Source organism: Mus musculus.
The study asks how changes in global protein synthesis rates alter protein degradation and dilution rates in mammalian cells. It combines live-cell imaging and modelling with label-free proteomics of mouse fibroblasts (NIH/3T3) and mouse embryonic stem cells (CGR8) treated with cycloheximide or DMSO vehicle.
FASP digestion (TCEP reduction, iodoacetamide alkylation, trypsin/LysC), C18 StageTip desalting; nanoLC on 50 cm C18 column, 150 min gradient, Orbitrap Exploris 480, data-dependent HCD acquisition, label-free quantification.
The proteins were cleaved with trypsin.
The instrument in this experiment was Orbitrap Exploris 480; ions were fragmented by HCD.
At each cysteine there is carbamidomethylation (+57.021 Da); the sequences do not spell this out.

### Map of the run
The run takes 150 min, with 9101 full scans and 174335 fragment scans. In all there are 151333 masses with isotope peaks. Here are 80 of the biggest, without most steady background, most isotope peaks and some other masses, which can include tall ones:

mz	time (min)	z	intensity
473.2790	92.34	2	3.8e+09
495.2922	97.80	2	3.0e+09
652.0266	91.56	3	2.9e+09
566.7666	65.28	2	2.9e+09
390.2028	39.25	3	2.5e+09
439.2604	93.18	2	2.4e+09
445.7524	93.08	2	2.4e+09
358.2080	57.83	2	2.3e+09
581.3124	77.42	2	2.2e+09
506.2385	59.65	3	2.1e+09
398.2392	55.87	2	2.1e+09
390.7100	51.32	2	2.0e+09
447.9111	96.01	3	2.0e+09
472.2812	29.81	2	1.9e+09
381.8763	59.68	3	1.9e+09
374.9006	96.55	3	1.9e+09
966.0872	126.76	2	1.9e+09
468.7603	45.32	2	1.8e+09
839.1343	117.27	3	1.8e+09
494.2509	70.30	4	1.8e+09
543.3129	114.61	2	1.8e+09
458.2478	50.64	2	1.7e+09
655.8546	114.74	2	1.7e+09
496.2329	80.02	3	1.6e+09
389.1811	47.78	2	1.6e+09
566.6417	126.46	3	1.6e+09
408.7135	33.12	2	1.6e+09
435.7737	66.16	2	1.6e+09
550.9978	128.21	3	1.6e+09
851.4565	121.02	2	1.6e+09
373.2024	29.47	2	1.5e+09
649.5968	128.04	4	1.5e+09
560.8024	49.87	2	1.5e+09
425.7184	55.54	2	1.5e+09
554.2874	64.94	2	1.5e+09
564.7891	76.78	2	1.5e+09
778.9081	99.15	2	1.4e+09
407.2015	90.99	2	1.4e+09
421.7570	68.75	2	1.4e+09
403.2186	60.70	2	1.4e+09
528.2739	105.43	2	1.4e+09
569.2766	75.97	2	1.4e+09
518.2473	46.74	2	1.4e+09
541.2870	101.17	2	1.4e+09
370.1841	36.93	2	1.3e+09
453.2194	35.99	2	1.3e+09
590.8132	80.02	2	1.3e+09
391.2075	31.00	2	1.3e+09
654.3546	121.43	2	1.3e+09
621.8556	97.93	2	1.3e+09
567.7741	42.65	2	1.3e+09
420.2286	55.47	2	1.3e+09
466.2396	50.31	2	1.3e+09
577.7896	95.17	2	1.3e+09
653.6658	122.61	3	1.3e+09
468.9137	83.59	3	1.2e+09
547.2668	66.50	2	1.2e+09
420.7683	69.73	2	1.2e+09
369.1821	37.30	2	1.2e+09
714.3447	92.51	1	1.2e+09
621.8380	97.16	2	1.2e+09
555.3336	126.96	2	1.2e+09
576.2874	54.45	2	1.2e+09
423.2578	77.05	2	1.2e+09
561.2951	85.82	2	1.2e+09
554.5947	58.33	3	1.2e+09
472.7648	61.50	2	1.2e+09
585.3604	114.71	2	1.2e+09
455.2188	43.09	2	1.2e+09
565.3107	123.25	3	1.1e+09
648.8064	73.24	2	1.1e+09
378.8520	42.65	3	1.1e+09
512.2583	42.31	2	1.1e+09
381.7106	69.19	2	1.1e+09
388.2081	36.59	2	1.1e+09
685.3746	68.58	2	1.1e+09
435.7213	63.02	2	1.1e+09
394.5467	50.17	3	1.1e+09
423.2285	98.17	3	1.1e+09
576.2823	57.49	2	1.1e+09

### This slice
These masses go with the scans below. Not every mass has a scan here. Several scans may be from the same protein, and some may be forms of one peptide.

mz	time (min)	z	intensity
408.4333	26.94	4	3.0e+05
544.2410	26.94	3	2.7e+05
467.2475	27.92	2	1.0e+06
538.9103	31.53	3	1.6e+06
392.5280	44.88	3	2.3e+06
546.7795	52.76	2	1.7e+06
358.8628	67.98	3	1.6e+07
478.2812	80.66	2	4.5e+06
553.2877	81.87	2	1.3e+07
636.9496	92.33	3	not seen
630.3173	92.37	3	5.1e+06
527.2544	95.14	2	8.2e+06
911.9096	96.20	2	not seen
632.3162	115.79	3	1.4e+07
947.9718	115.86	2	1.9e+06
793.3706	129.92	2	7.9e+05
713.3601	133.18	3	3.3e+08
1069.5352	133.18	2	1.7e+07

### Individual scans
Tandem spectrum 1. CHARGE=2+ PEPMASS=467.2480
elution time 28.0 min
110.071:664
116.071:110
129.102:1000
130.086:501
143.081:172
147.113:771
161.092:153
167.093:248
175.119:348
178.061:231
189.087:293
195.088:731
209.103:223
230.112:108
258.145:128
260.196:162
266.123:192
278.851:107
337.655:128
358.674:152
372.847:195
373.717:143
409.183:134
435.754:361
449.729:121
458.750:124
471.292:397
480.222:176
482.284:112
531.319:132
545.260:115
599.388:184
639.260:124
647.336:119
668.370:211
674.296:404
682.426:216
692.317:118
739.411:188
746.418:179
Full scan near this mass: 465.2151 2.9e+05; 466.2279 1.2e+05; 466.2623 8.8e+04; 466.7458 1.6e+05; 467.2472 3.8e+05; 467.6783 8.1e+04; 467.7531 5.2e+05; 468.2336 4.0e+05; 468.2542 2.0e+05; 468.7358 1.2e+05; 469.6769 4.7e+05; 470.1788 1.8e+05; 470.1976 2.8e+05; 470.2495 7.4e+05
Matches:
1. GHAHAAEIK: 99%
From: Triple functional domain protein (Trio, Q0KL02)
Assigned peaks: 129.102 -> y1-H2O, 147.113 -> y1, 195.088 -> b2, 110.071 -> imm H, 130.086 -> y1-NH3, 674.296 -> b7, 167.093 -> a2, 209.103 -> internal-HA, 668.370 -> y6, 266.123 -> b3, 739.411 -> y7, 143.081 -> internal-AA, 260.196 -> y2, 409.183 -> internal-HAAE, 531.319 -> y5, 337.655 -> b7^2, 545.260 -> b6

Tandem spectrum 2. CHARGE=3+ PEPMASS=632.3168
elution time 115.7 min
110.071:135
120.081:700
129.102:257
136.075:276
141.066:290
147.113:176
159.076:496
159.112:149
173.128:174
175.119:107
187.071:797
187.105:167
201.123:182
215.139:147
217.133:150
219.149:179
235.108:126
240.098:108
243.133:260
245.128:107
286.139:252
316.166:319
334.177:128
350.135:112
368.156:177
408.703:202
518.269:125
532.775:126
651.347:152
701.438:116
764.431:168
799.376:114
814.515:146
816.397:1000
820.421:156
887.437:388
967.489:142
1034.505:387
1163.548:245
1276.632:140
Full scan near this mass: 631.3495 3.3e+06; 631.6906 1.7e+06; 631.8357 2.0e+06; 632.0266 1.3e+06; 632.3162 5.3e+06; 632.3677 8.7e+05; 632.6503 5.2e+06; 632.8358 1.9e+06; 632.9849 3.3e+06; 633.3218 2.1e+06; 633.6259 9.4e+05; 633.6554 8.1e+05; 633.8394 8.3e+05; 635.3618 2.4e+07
Matches:
1. GEVFSVLEFAPSNHSFK: 99%
From: (E3-independent) E2 ubiquitin-conjugating enzyme UBE2O (Ube2o, Q6ZPJ3)
Assigned peaks: 816.397 -> y7, 187.071 -> b2, 120.081 -> imm F, 159.076 -> a2, 887.437 -> y8, 1034.505 -> y9, 316.166 -> internal-FAP, 243.133 -> internal-LE, 129.102 -> y1-H2O, 286.139 -> b3, 1163.548 -> y10, 408.703 -> y7^2, 147.113 -> y1, 215.139 -> internal-LE-CO, 1276.632 -> y11, 110.071 -> imm H, 334.177 -> internal-VFS, 235.108 -> internal-FS, 518.269 -> y4, 799.376 -> y7-NH3

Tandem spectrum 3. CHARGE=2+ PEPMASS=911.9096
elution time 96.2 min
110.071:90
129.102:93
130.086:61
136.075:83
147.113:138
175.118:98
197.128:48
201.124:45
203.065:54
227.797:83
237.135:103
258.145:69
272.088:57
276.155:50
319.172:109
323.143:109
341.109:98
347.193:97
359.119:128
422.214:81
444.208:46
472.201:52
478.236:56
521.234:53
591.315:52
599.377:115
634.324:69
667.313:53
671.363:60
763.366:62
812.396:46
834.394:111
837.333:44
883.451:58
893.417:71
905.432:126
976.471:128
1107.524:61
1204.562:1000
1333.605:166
Matches:
1. DSSSLEPMAAAELSDSGR: 99%
From: (E3-independent) E2 ubiquitin-conjugating enzyme UBE2O (Ube2o, Q6ZPJ3)
Assigned peaks: 1204.562 -> y12, 1333.605 -> y13, 359.119 -> b4-H2O, 976.471 -> y10, 905.432 -> y9, 834.394 -> y8, 319.172 -> y3, 175.118 -> y1, 634.324 -> y6, 763.366 -> y7, 1107.524 -> y11, 272.088 -> b3-H2O, 203.065 -> b2, 521.234 -> y5, 667.313 -> y13^2, 472.201 -> b5-H2O, 444.208 -> y9-H2O^2, 201.124 -> internal-SL

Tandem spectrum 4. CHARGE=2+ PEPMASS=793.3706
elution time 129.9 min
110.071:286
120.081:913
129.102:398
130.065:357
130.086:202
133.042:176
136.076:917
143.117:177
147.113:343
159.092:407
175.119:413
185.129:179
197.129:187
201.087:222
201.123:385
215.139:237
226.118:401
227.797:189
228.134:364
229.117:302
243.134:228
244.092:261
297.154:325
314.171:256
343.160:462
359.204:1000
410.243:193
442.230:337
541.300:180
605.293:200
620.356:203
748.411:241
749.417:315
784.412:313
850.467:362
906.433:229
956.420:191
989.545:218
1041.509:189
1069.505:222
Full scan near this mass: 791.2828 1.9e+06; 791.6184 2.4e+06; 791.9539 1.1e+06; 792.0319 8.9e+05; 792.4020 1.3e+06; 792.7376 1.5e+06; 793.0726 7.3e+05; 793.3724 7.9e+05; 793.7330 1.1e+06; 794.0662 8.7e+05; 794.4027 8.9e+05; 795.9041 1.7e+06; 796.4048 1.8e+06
Matches:
1. DLGCVVEGYMALMK: 60%
From: Triple functional domain protein (Trio, Q0KL02), if the peptide is right
Assigned peaks: 136.076 -> imm Y, 129.102 -> y1-H2O, 201.123 -> a2, 147.113 -> y1, 229.117 -> b2, 130.086 -> y1-NH3, 1041.509 -> y9, 133.042 -> imm C(cam)
Another precursor seems to contribute: VQDVVPQALLDQYLSMTDPSR [z=3] - 175.119 -> y1, 228.134 -> b2, 343.160 -> b3, 359.204 -> y3, 442.230 -> b4, 541.300 -> b5, 906.433 -> y8, 1069.505 -> y9

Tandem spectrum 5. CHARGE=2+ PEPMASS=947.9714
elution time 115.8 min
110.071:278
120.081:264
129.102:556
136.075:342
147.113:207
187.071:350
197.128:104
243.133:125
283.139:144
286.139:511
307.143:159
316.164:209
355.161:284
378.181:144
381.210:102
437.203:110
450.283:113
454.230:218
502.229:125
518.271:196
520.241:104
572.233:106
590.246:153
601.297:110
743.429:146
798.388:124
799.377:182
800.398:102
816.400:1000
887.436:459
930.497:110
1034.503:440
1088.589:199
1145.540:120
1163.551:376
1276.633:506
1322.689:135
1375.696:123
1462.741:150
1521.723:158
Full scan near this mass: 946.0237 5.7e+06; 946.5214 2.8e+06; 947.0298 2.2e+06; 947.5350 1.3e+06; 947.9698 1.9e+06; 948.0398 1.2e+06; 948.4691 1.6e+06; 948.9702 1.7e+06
Same neutral mass as scan 2, at another charge and at about the same time. The peaks in common include scan 2's b3, y1, y4, y7, y8, y9, y10 and y11.
Matches:
1. GEVFSVLEFAPSNHSFK: 99%
From: (E3-independent) E2 ubiquitin-conjugating enzyme UBE2O (Ube2o, Q6ZPJ3)
Assigned peaks: 816.400 -> y7, 129.102 -> y1-H2O, 286.139 -> b3, 1276.633 -> y11, 887.436 -> y8, 1034.503 -> y9, 1163.551 -> y10, 187.071 -> b2, 110.071 -> imm H, 120.081 -> imm F, 316.164 -> internal-FAP, 147.113 -> y1, 518.271 -> y4, 799.377 -> y7-NH3, 1462.741 -> y13, 502.229 -> b5-H2O, 243.133 -> internal-LE, 798.388 -> y7-H2O, 1375.696 -> y12, 1145.540 -> y10-H2O, 601.297 -> b6-H2O, 520.241 -> b5, 381.210 -> y3

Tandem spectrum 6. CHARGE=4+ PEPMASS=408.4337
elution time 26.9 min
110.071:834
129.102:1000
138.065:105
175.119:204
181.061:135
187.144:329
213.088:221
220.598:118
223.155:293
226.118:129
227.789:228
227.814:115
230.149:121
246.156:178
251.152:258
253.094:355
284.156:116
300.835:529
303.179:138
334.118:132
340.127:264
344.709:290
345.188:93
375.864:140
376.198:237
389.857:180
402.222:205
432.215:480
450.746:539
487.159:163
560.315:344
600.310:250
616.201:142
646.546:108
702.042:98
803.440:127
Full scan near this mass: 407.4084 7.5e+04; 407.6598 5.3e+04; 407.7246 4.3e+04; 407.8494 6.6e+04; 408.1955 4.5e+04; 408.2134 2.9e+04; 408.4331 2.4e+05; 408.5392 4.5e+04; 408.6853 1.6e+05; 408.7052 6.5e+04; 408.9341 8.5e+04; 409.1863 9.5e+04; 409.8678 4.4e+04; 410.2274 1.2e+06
Matches:
1. DHSM[Oxidation]EDPDKKGEAR: 99%
From: (E3-independent) E2 ubiquitin-conjugating enzyme UBE2O (Ube2o, Q6ZPJ3)
Assigned peaks: 110.071 -> imm H, 450.746 -> y8^2, 300.835 -> y8^3, 432.215 -> y4, 253.094 -> b2, 560.315 -> y5, 344.709 -> y6^2, 340.127 -> b3, 213.088 -> internal-DP, 402.222 -> y7^2, 175.119 -> y1, 246.156 -> y2, 487.159 -> b4, 616.201 -> b5, 803.440 -> y7

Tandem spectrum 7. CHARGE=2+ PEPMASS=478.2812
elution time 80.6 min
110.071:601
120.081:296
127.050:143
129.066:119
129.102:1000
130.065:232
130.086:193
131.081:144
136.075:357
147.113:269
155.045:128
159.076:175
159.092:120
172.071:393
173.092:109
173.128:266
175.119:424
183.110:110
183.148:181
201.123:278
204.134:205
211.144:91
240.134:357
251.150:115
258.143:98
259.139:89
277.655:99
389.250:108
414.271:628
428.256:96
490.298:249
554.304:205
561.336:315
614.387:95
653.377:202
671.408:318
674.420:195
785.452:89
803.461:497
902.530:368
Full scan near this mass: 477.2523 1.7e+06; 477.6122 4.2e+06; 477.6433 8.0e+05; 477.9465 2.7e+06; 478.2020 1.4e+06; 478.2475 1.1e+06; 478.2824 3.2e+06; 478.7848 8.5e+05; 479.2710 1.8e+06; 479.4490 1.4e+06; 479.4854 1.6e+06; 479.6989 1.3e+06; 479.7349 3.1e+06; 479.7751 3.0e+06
Matches:
1. GNLGSLPLGK: 99%
From: Triple functional domain protein (Trio, Q0KL02)
Assigned peaks: 129.102 -> y1-H2O, 414.271 -> y4, 172.071 -> b2, 240.134 -> internal-LGS-H2O, 671.408 -> y7, 147.113 -> y1, 204.134 -> y2, 130.086 -> y1-NH3, 155.045 -> b2-NH3, 258.143 -> internal-LGS, 614.387 -> y6

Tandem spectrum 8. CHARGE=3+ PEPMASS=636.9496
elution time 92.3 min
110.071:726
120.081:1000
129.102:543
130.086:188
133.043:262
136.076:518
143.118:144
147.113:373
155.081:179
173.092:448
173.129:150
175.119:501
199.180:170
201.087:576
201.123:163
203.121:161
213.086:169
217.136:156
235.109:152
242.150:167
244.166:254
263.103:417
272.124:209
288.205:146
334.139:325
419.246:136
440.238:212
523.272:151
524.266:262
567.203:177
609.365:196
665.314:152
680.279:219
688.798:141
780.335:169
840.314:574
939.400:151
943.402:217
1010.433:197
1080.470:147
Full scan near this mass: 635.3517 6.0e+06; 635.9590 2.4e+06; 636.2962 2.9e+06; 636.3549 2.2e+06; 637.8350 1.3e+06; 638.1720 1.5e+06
Matches:
1. AEAMLQANHYDMDMIR: 99%
From: Triple functional domain protein (Trio, Q0KL02)
Assigned peaks: 110.071 -> imm H, 201.087 -> b2, 136.076 -> imm Y, 175.119 -> y1, 173.092 -> a2, 943.402 -> y7, 272.124 -> b3, 780.335 -> y6, 665.314 -> y5, 1080.470 -> y8, 288.205 -> y2, 688.798 -> y11-NH3^2, 419.246 -> y3

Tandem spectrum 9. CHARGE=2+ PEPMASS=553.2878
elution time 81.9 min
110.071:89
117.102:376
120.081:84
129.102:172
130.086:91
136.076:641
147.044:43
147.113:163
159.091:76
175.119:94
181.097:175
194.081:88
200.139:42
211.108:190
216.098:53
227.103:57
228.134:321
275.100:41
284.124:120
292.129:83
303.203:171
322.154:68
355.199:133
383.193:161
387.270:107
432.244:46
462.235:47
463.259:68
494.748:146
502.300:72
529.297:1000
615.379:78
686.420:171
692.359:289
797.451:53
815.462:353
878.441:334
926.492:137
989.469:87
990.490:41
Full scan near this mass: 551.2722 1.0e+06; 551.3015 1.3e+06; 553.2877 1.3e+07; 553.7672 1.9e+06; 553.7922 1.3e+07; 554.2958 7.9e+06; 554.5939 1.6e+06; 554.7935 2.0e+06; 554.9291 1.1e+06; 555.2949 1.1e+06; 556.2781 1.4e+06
Matches:
1. VQWYPEGVK: 99%
From: (E3-independent) E2 ubiquitin-conjugating enzyme UBE2O (Ube2o, Q6ZPJ3)
Assigned peaks: 529.297 -> y5, 136.076 -> imm Y, 878.441 -> y7, 228.134 -> b2, 692.359 -> y6, 211.108 -> b2-NH3, 129.102 -> y1-H2O, 303.203 -> y3, 147.113 -> y1, 383.193 -> internal-PEGV, 494.748 -> y8-H2O^2, 284.124 -> internal-PEG, 130.086 -> y1-NH3, 989.469 -> y8-NH3, 159.091 -> imm W, 227.103 -> internal-PE, 432.244 -> y4, 200.139 -> a2
Another precursor seems to contribute: YQEALDVIR [z=2] - 175.119 -> y1, 292.129 -> b2, 387.270 -> y3, 502.300 -> y4, 615.379 -> y5, 686.420 -> y6, 815.462 -> y7

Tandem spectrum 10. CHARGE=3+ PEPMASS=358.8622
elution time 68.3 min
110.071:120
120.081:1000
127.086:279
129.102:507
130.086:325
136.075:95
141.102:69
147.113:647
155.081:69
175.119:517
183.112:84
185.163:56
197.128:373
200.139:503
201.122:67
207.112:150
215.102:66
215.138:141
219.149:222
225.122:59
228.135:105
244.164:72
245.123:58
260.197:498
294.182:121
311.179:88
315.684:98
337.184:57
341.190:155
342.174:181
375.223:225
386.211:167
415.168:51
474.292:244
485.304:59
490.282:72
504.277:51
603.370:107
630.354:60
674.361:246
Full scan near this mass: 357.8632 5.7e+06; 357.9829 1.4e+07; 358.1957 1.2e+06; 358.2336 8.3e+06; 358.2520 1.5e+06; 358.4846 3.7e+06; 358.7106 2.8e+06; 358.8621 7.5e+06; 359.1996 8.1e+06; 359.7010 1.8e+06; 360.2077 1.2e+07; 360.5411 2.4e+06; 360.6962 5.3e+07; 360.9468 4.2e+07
Matches:
1. FVGPGGYHLK: 90%
From: Polyribonucleotide nucleotidyltransferase 1, mitochondrial (Pnpt1, Q8K1R3)
Assigned peaks: 120.081 -> imm F, 147.113 -> y1, 129.102 -> y1-H2O, 260.197 -> y2, 130.086 -> y1-NH3, 127.086 -> internal-GP-CO, 674.361 -> y6, 219.149 -> a2, 386.211 -> y7^2, 110.071 -> imm H, 136.075 -> imm Y, 155.081 -> internal-GP

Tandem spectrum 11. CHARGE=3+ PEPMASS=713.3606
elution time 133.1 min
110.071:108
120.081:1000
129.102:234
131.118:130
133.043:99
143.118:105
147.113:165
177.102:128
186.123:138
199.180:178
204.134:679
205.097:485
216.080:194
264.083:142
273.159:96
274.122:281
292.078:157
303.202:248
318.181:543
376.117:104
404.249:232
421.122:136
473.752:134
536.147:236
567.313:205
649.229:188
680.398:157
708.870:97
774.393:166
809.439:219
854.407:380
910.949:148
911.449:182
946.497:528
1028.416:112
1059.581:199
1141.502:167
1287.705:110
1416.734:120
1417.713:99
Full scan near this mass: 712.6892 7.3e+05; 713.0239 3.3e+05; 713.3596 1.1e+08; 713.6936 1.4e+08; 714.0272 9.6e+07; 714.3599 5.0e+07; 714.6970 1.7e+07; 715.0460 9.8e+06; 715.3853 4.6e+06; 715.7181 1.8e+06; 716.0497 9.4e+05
Matches:
1. FGIICMEDLIHEIYTVGK: 99%
From: Large ribosomal subunit protein uL30 (Rpl7, P14148)
Assigned peaks: 120.081 -> imm F, 204.134 -> y2, 318.181 -> b3, 946.497 -> y8, 205.097 -> b2, 854.407 -> y14^2, 274.122 -> internal-IC, 303.202 -> y3, 536.147 -> internal-CMED, 129.102 -> y1-H2O, 404.249 -> y4, 809.439 -> y7, 567.313 -> y5, 1059.581 -> y9, 911.449 -> y15^2 iso1, 774.393 -> y13^2, 147.113 -> y1, 680.398 -> y6, 292.078 -> internal-CM, 910.949 -> y15^2, 264.083 -> internal-CM-CO, 186.123 -> y2-H2O, 421.122 -> internal-CME, 473.752 -> y8^2, 177.102 -> a2, 1416.734 -> y12, 110.071 -> imm H, 376.117 -> internal-MED, 133.043 -> imm C(cam), 708.870 -> y12^2

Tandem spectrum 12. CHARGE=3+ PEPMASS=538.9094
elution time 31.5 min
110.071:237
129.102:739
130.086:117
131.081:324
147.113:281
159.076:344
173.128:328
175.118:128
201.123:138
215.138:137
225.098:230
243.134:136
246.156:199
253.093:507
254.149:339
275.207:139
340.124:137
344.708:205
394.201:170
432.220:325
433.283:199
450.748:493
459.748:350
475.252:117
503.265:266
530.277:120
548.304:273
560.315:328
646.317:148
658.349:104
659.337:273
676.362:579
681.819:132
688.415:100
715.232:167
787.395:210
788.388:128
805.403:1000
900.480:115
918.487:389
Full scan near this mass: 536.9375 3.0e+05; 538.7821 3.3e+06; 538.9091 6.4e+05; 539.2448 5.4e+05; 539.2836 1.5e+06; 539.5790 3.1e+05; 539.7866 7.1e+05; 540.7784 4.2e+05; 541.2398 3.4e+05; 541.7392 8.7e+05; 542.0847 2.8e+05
Relative to scan 6, this peptide measures about 16.00 Da lighter. The peaks in common include scan 6's b2, b3, y1, y2, y4, y5, y6^2 and y8^2.
Matches:
1. DHSMEDPDKKGEAR: 99%
From: (E3-independent) E2 ubiquitin-conjugating enzyme UBE2O (Ube2o, Q6ZPJ3)
Assigned peaks: 253.093 -> b2, 450.748 -> y8^2, 560.315 -> y5, 432.220 -> y4, 110.071 -> imm H, 225.098 -> a2, 344.708 -> y6^2, 246.156 -> y2, 715.232 -> b6, 340.124 -> b3, 681.819 -> y12^2, 175.118 -> y1, 688.415 -> y6
Another precursor seems to contribute: ASLEQDSAKK [z=2] - 147.113 -> y1, 159.076 -> b2, 275.207 -> y2, 548.304 -> y5, 676.362 -> y6, 805.403 -> y7, 918.487 -> y8

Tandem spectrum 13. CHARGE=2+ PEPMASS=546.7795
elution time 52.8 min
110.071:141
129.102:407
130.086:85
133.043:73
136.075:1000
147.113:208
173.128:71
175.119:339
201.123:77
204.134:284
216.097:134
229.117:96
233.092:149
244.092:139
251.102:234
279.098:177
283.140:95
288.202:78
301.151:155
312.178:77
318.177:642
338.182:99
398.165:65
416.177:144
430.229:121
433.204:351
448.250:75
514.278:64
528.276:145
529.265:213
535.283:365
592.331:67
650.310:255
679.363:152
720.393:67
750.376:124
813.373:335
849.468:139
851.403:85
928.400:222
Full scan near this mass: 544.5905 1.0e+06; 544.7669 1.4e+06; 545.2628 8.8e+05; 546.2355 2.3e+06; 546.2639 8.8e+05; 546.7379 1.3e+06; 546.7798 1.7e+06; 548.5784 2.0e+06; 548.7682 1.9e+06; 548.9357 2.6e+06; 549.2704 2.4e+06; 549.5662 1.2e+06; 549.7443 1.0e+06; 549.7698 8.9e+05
Matches:
1. NEGLSSGTLSK: 90%
From: Triple functional domain protein (Trio, Q0KL02)
Assigned peaks: 129.102 -> y1-H2O, 147.113 -> y1, 679.363 -> y7, 244.092 -> b2, 849.468 -> y9, 216.097 -> a2, 130.086 -> y1-NH3, 592.331 -> y6
Another precursor seems to contribute: YDYDSSSVR [z=2] - 175.119 -> y1, 279.098 -> b2, 448.250 -> y4, 535.283 -> y5, 650.310 -> y6, 813.373 -> y7, 928.400 -> y8

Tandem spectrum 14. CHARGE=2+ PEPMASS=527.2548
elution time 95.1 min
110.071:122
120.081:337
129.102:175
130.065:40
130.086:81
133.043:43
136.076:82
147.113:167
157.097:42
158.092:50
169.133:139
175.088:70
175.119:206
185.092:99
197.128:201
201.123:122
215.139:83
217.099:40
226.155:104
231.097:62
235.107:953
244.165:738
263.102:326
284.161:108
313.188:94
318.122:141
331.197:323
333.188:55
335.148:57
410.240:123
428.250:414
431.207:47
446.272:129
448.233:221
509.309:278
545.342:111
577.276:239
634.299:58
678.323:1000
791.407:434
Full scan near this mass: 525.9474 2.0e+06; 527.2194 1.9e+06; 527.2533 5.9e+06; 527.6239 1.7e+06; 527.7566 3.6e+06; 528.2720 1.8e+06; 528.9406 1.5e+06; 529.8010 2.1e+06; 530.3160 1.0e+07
Matches:
1. DFITEICR: 99%
From: Polyribonucleotide nucleotidyltransferase 1, mitochondrial (Pnpt1, Q8K1R3)
Assigned peaks: 678.323 -> y5, 235.107 -> a2, 791.407 -> y6, 120.081 -> imm F, 263.102 -> b2, 577.276 -> y4, 448.233 -> y3, 175.119 -> y1, 197.128 -> internal-IT-H2O, 318.122 -> y2-NH3, 215.139 -> internal-IT, 231.097 -> internal-TE, 335.148 -> y2, 158.092 -> y1-NH3, 431.207 -> y3-NH3, 133.043 -> imm C(cam)

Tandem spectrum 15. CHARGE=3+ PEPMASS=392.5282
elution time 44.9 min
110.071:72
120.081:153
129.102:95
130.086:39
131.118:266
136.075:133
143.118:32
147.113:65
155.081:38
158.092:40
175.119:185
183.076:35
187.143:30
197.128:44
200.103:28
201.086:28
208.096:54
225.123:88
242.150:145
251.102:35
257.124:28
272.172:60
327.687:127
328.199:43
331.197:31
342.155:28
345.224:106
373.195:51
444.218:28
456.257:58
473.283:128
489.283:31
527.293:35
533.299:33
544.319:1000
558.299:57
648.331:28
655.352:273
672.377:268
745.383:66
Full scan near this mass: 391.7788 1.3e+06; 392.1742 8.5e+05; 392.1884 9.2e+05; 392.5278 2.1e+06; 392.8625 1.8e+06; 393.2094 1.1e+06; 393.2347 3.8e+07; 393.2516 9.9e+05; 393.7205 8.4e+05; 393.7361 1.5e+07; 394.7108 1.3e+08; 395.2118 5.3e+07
Matches:
1. MEAVPDTERK: 90%
From: (E3-independent) E2 ubiquitin-conjugating enzyme UBE2O (Ube2o, Q6ZPJ3)
Assigned peaks: 129.102 -> y1-H2O, 745.383 -> y6, 147.113 -> y1, 373.195 -> y6^2, 130.086 -> y1-NH3, 533.299 -> y4, 648.331 -> y5

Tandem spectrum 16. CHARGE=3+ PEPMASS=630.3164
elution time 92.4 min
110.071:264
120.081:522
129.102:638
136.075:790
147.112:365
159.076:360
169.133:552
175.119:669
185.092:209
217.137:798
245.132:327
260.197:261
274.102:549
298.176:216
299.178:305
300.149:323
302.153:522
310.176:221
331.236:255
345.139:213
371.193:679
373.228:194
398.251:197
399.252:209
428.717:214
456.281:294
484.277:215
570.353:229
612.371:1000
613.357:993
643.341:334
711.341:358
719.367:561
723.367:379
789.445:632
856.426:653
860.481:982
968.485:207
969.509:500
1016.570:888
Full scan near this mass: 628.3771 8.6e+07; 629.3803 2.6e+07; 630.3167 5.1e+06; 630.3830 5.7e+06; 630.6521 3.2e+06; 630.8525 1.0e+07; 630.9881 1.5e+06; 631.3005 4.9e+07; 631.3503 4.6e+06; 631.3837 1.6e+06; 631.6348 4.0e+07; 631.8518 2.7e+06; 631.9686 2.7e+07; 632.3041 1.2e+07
Matches:
1. TGDAVETFVLHSSSPSVR: 90%
From: Triple functional domain protein (Trio, Q0KL02)
Assigned peaks: 371.193 -> internal-SPSV, 175.119 -> y1, 856.426 -> y8, 719.367 -> y7, 274.102 -> b3, 120.081 -> imm F, 969.509 -> y9, 723.367 -> y13^2, 159.076 -> b2, 110.071 -> imm H, 428.717 -> y8^2, 345.139 -> b4

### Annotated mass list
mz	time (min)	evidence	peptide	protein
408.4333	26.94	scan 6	DHSM[Oxidation]EDPDKKGEAR	Ube2o
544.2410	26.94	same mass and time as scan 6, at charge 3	DHSM[Oxidation]EDPDKKGEAR	Ube2o
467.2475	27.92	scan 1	GHAHAAEIK	Trio
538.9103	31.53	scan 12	DHSMEDPDKKGEAR	Ube2o
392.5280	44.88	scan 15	MEAVPDTERK	Ube2o
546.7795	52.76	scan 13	NEGLSSGTLSK	Trio
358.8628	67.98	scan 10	FVGPGGYHLK	Pnpt1
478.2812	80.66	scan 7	GNLGSLPLGK	Trio
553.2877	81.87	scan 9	VQWYPEGVK	Ube2o
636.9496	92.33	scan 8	AEAMLQANHYDMDMIR	Trio
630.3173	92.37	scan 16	TGDAVETFVLHSSSPSVR	Trio
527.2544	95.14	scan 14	DFITEICR	Pnpt1
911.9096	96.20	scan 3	DSSSLEPMAAAELSDSGR	Ube2o
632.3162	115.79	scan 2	GEVFSVLEFAPSNHSFK	Ube2o
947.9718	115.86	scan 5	GEVFSVLEFAPSNHSFK	Ube2o
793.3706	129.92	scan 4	DLGCVVEGYMALMK (uncertain)	Trio, if the peptide is right
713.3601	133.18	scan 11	FGIICMEDLIHEIYTVGK	Rpl7
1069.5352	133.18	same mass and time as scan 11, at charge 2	FGIICMEDLIHEIYTVGK	Rpl7

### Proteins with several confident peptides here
- Scans 1, 7, 8, 13 and 16: 5 peptides of Triple functional domain protein (Trio, Q0KL02). These scans cover residues 971-986, 1210-1218, 1836-1846, 2242-2259 and 2442-2451 of its 3102 residues. Scan 4 may belong here too.
- Scans 2, 3, 5, 6, 9, 12 and 15: 5 peptides of (E3-independent) E2 ubiquitin-conjugating enzyme UBE2O (Ube2o, Q6ZPJ3). These scans cover residues 119-127, 404-417, 876-885, 923-939 and 1162-1179 of its 1288 residues.
- Scans 10 and 14: 2 peptides of Polyribonucleotide nucleotidyltransferase 1, mitochondrial (Pnpt1, Q8K1R3). These scans cover residues 620-629 and 662-669 of its 783 residues.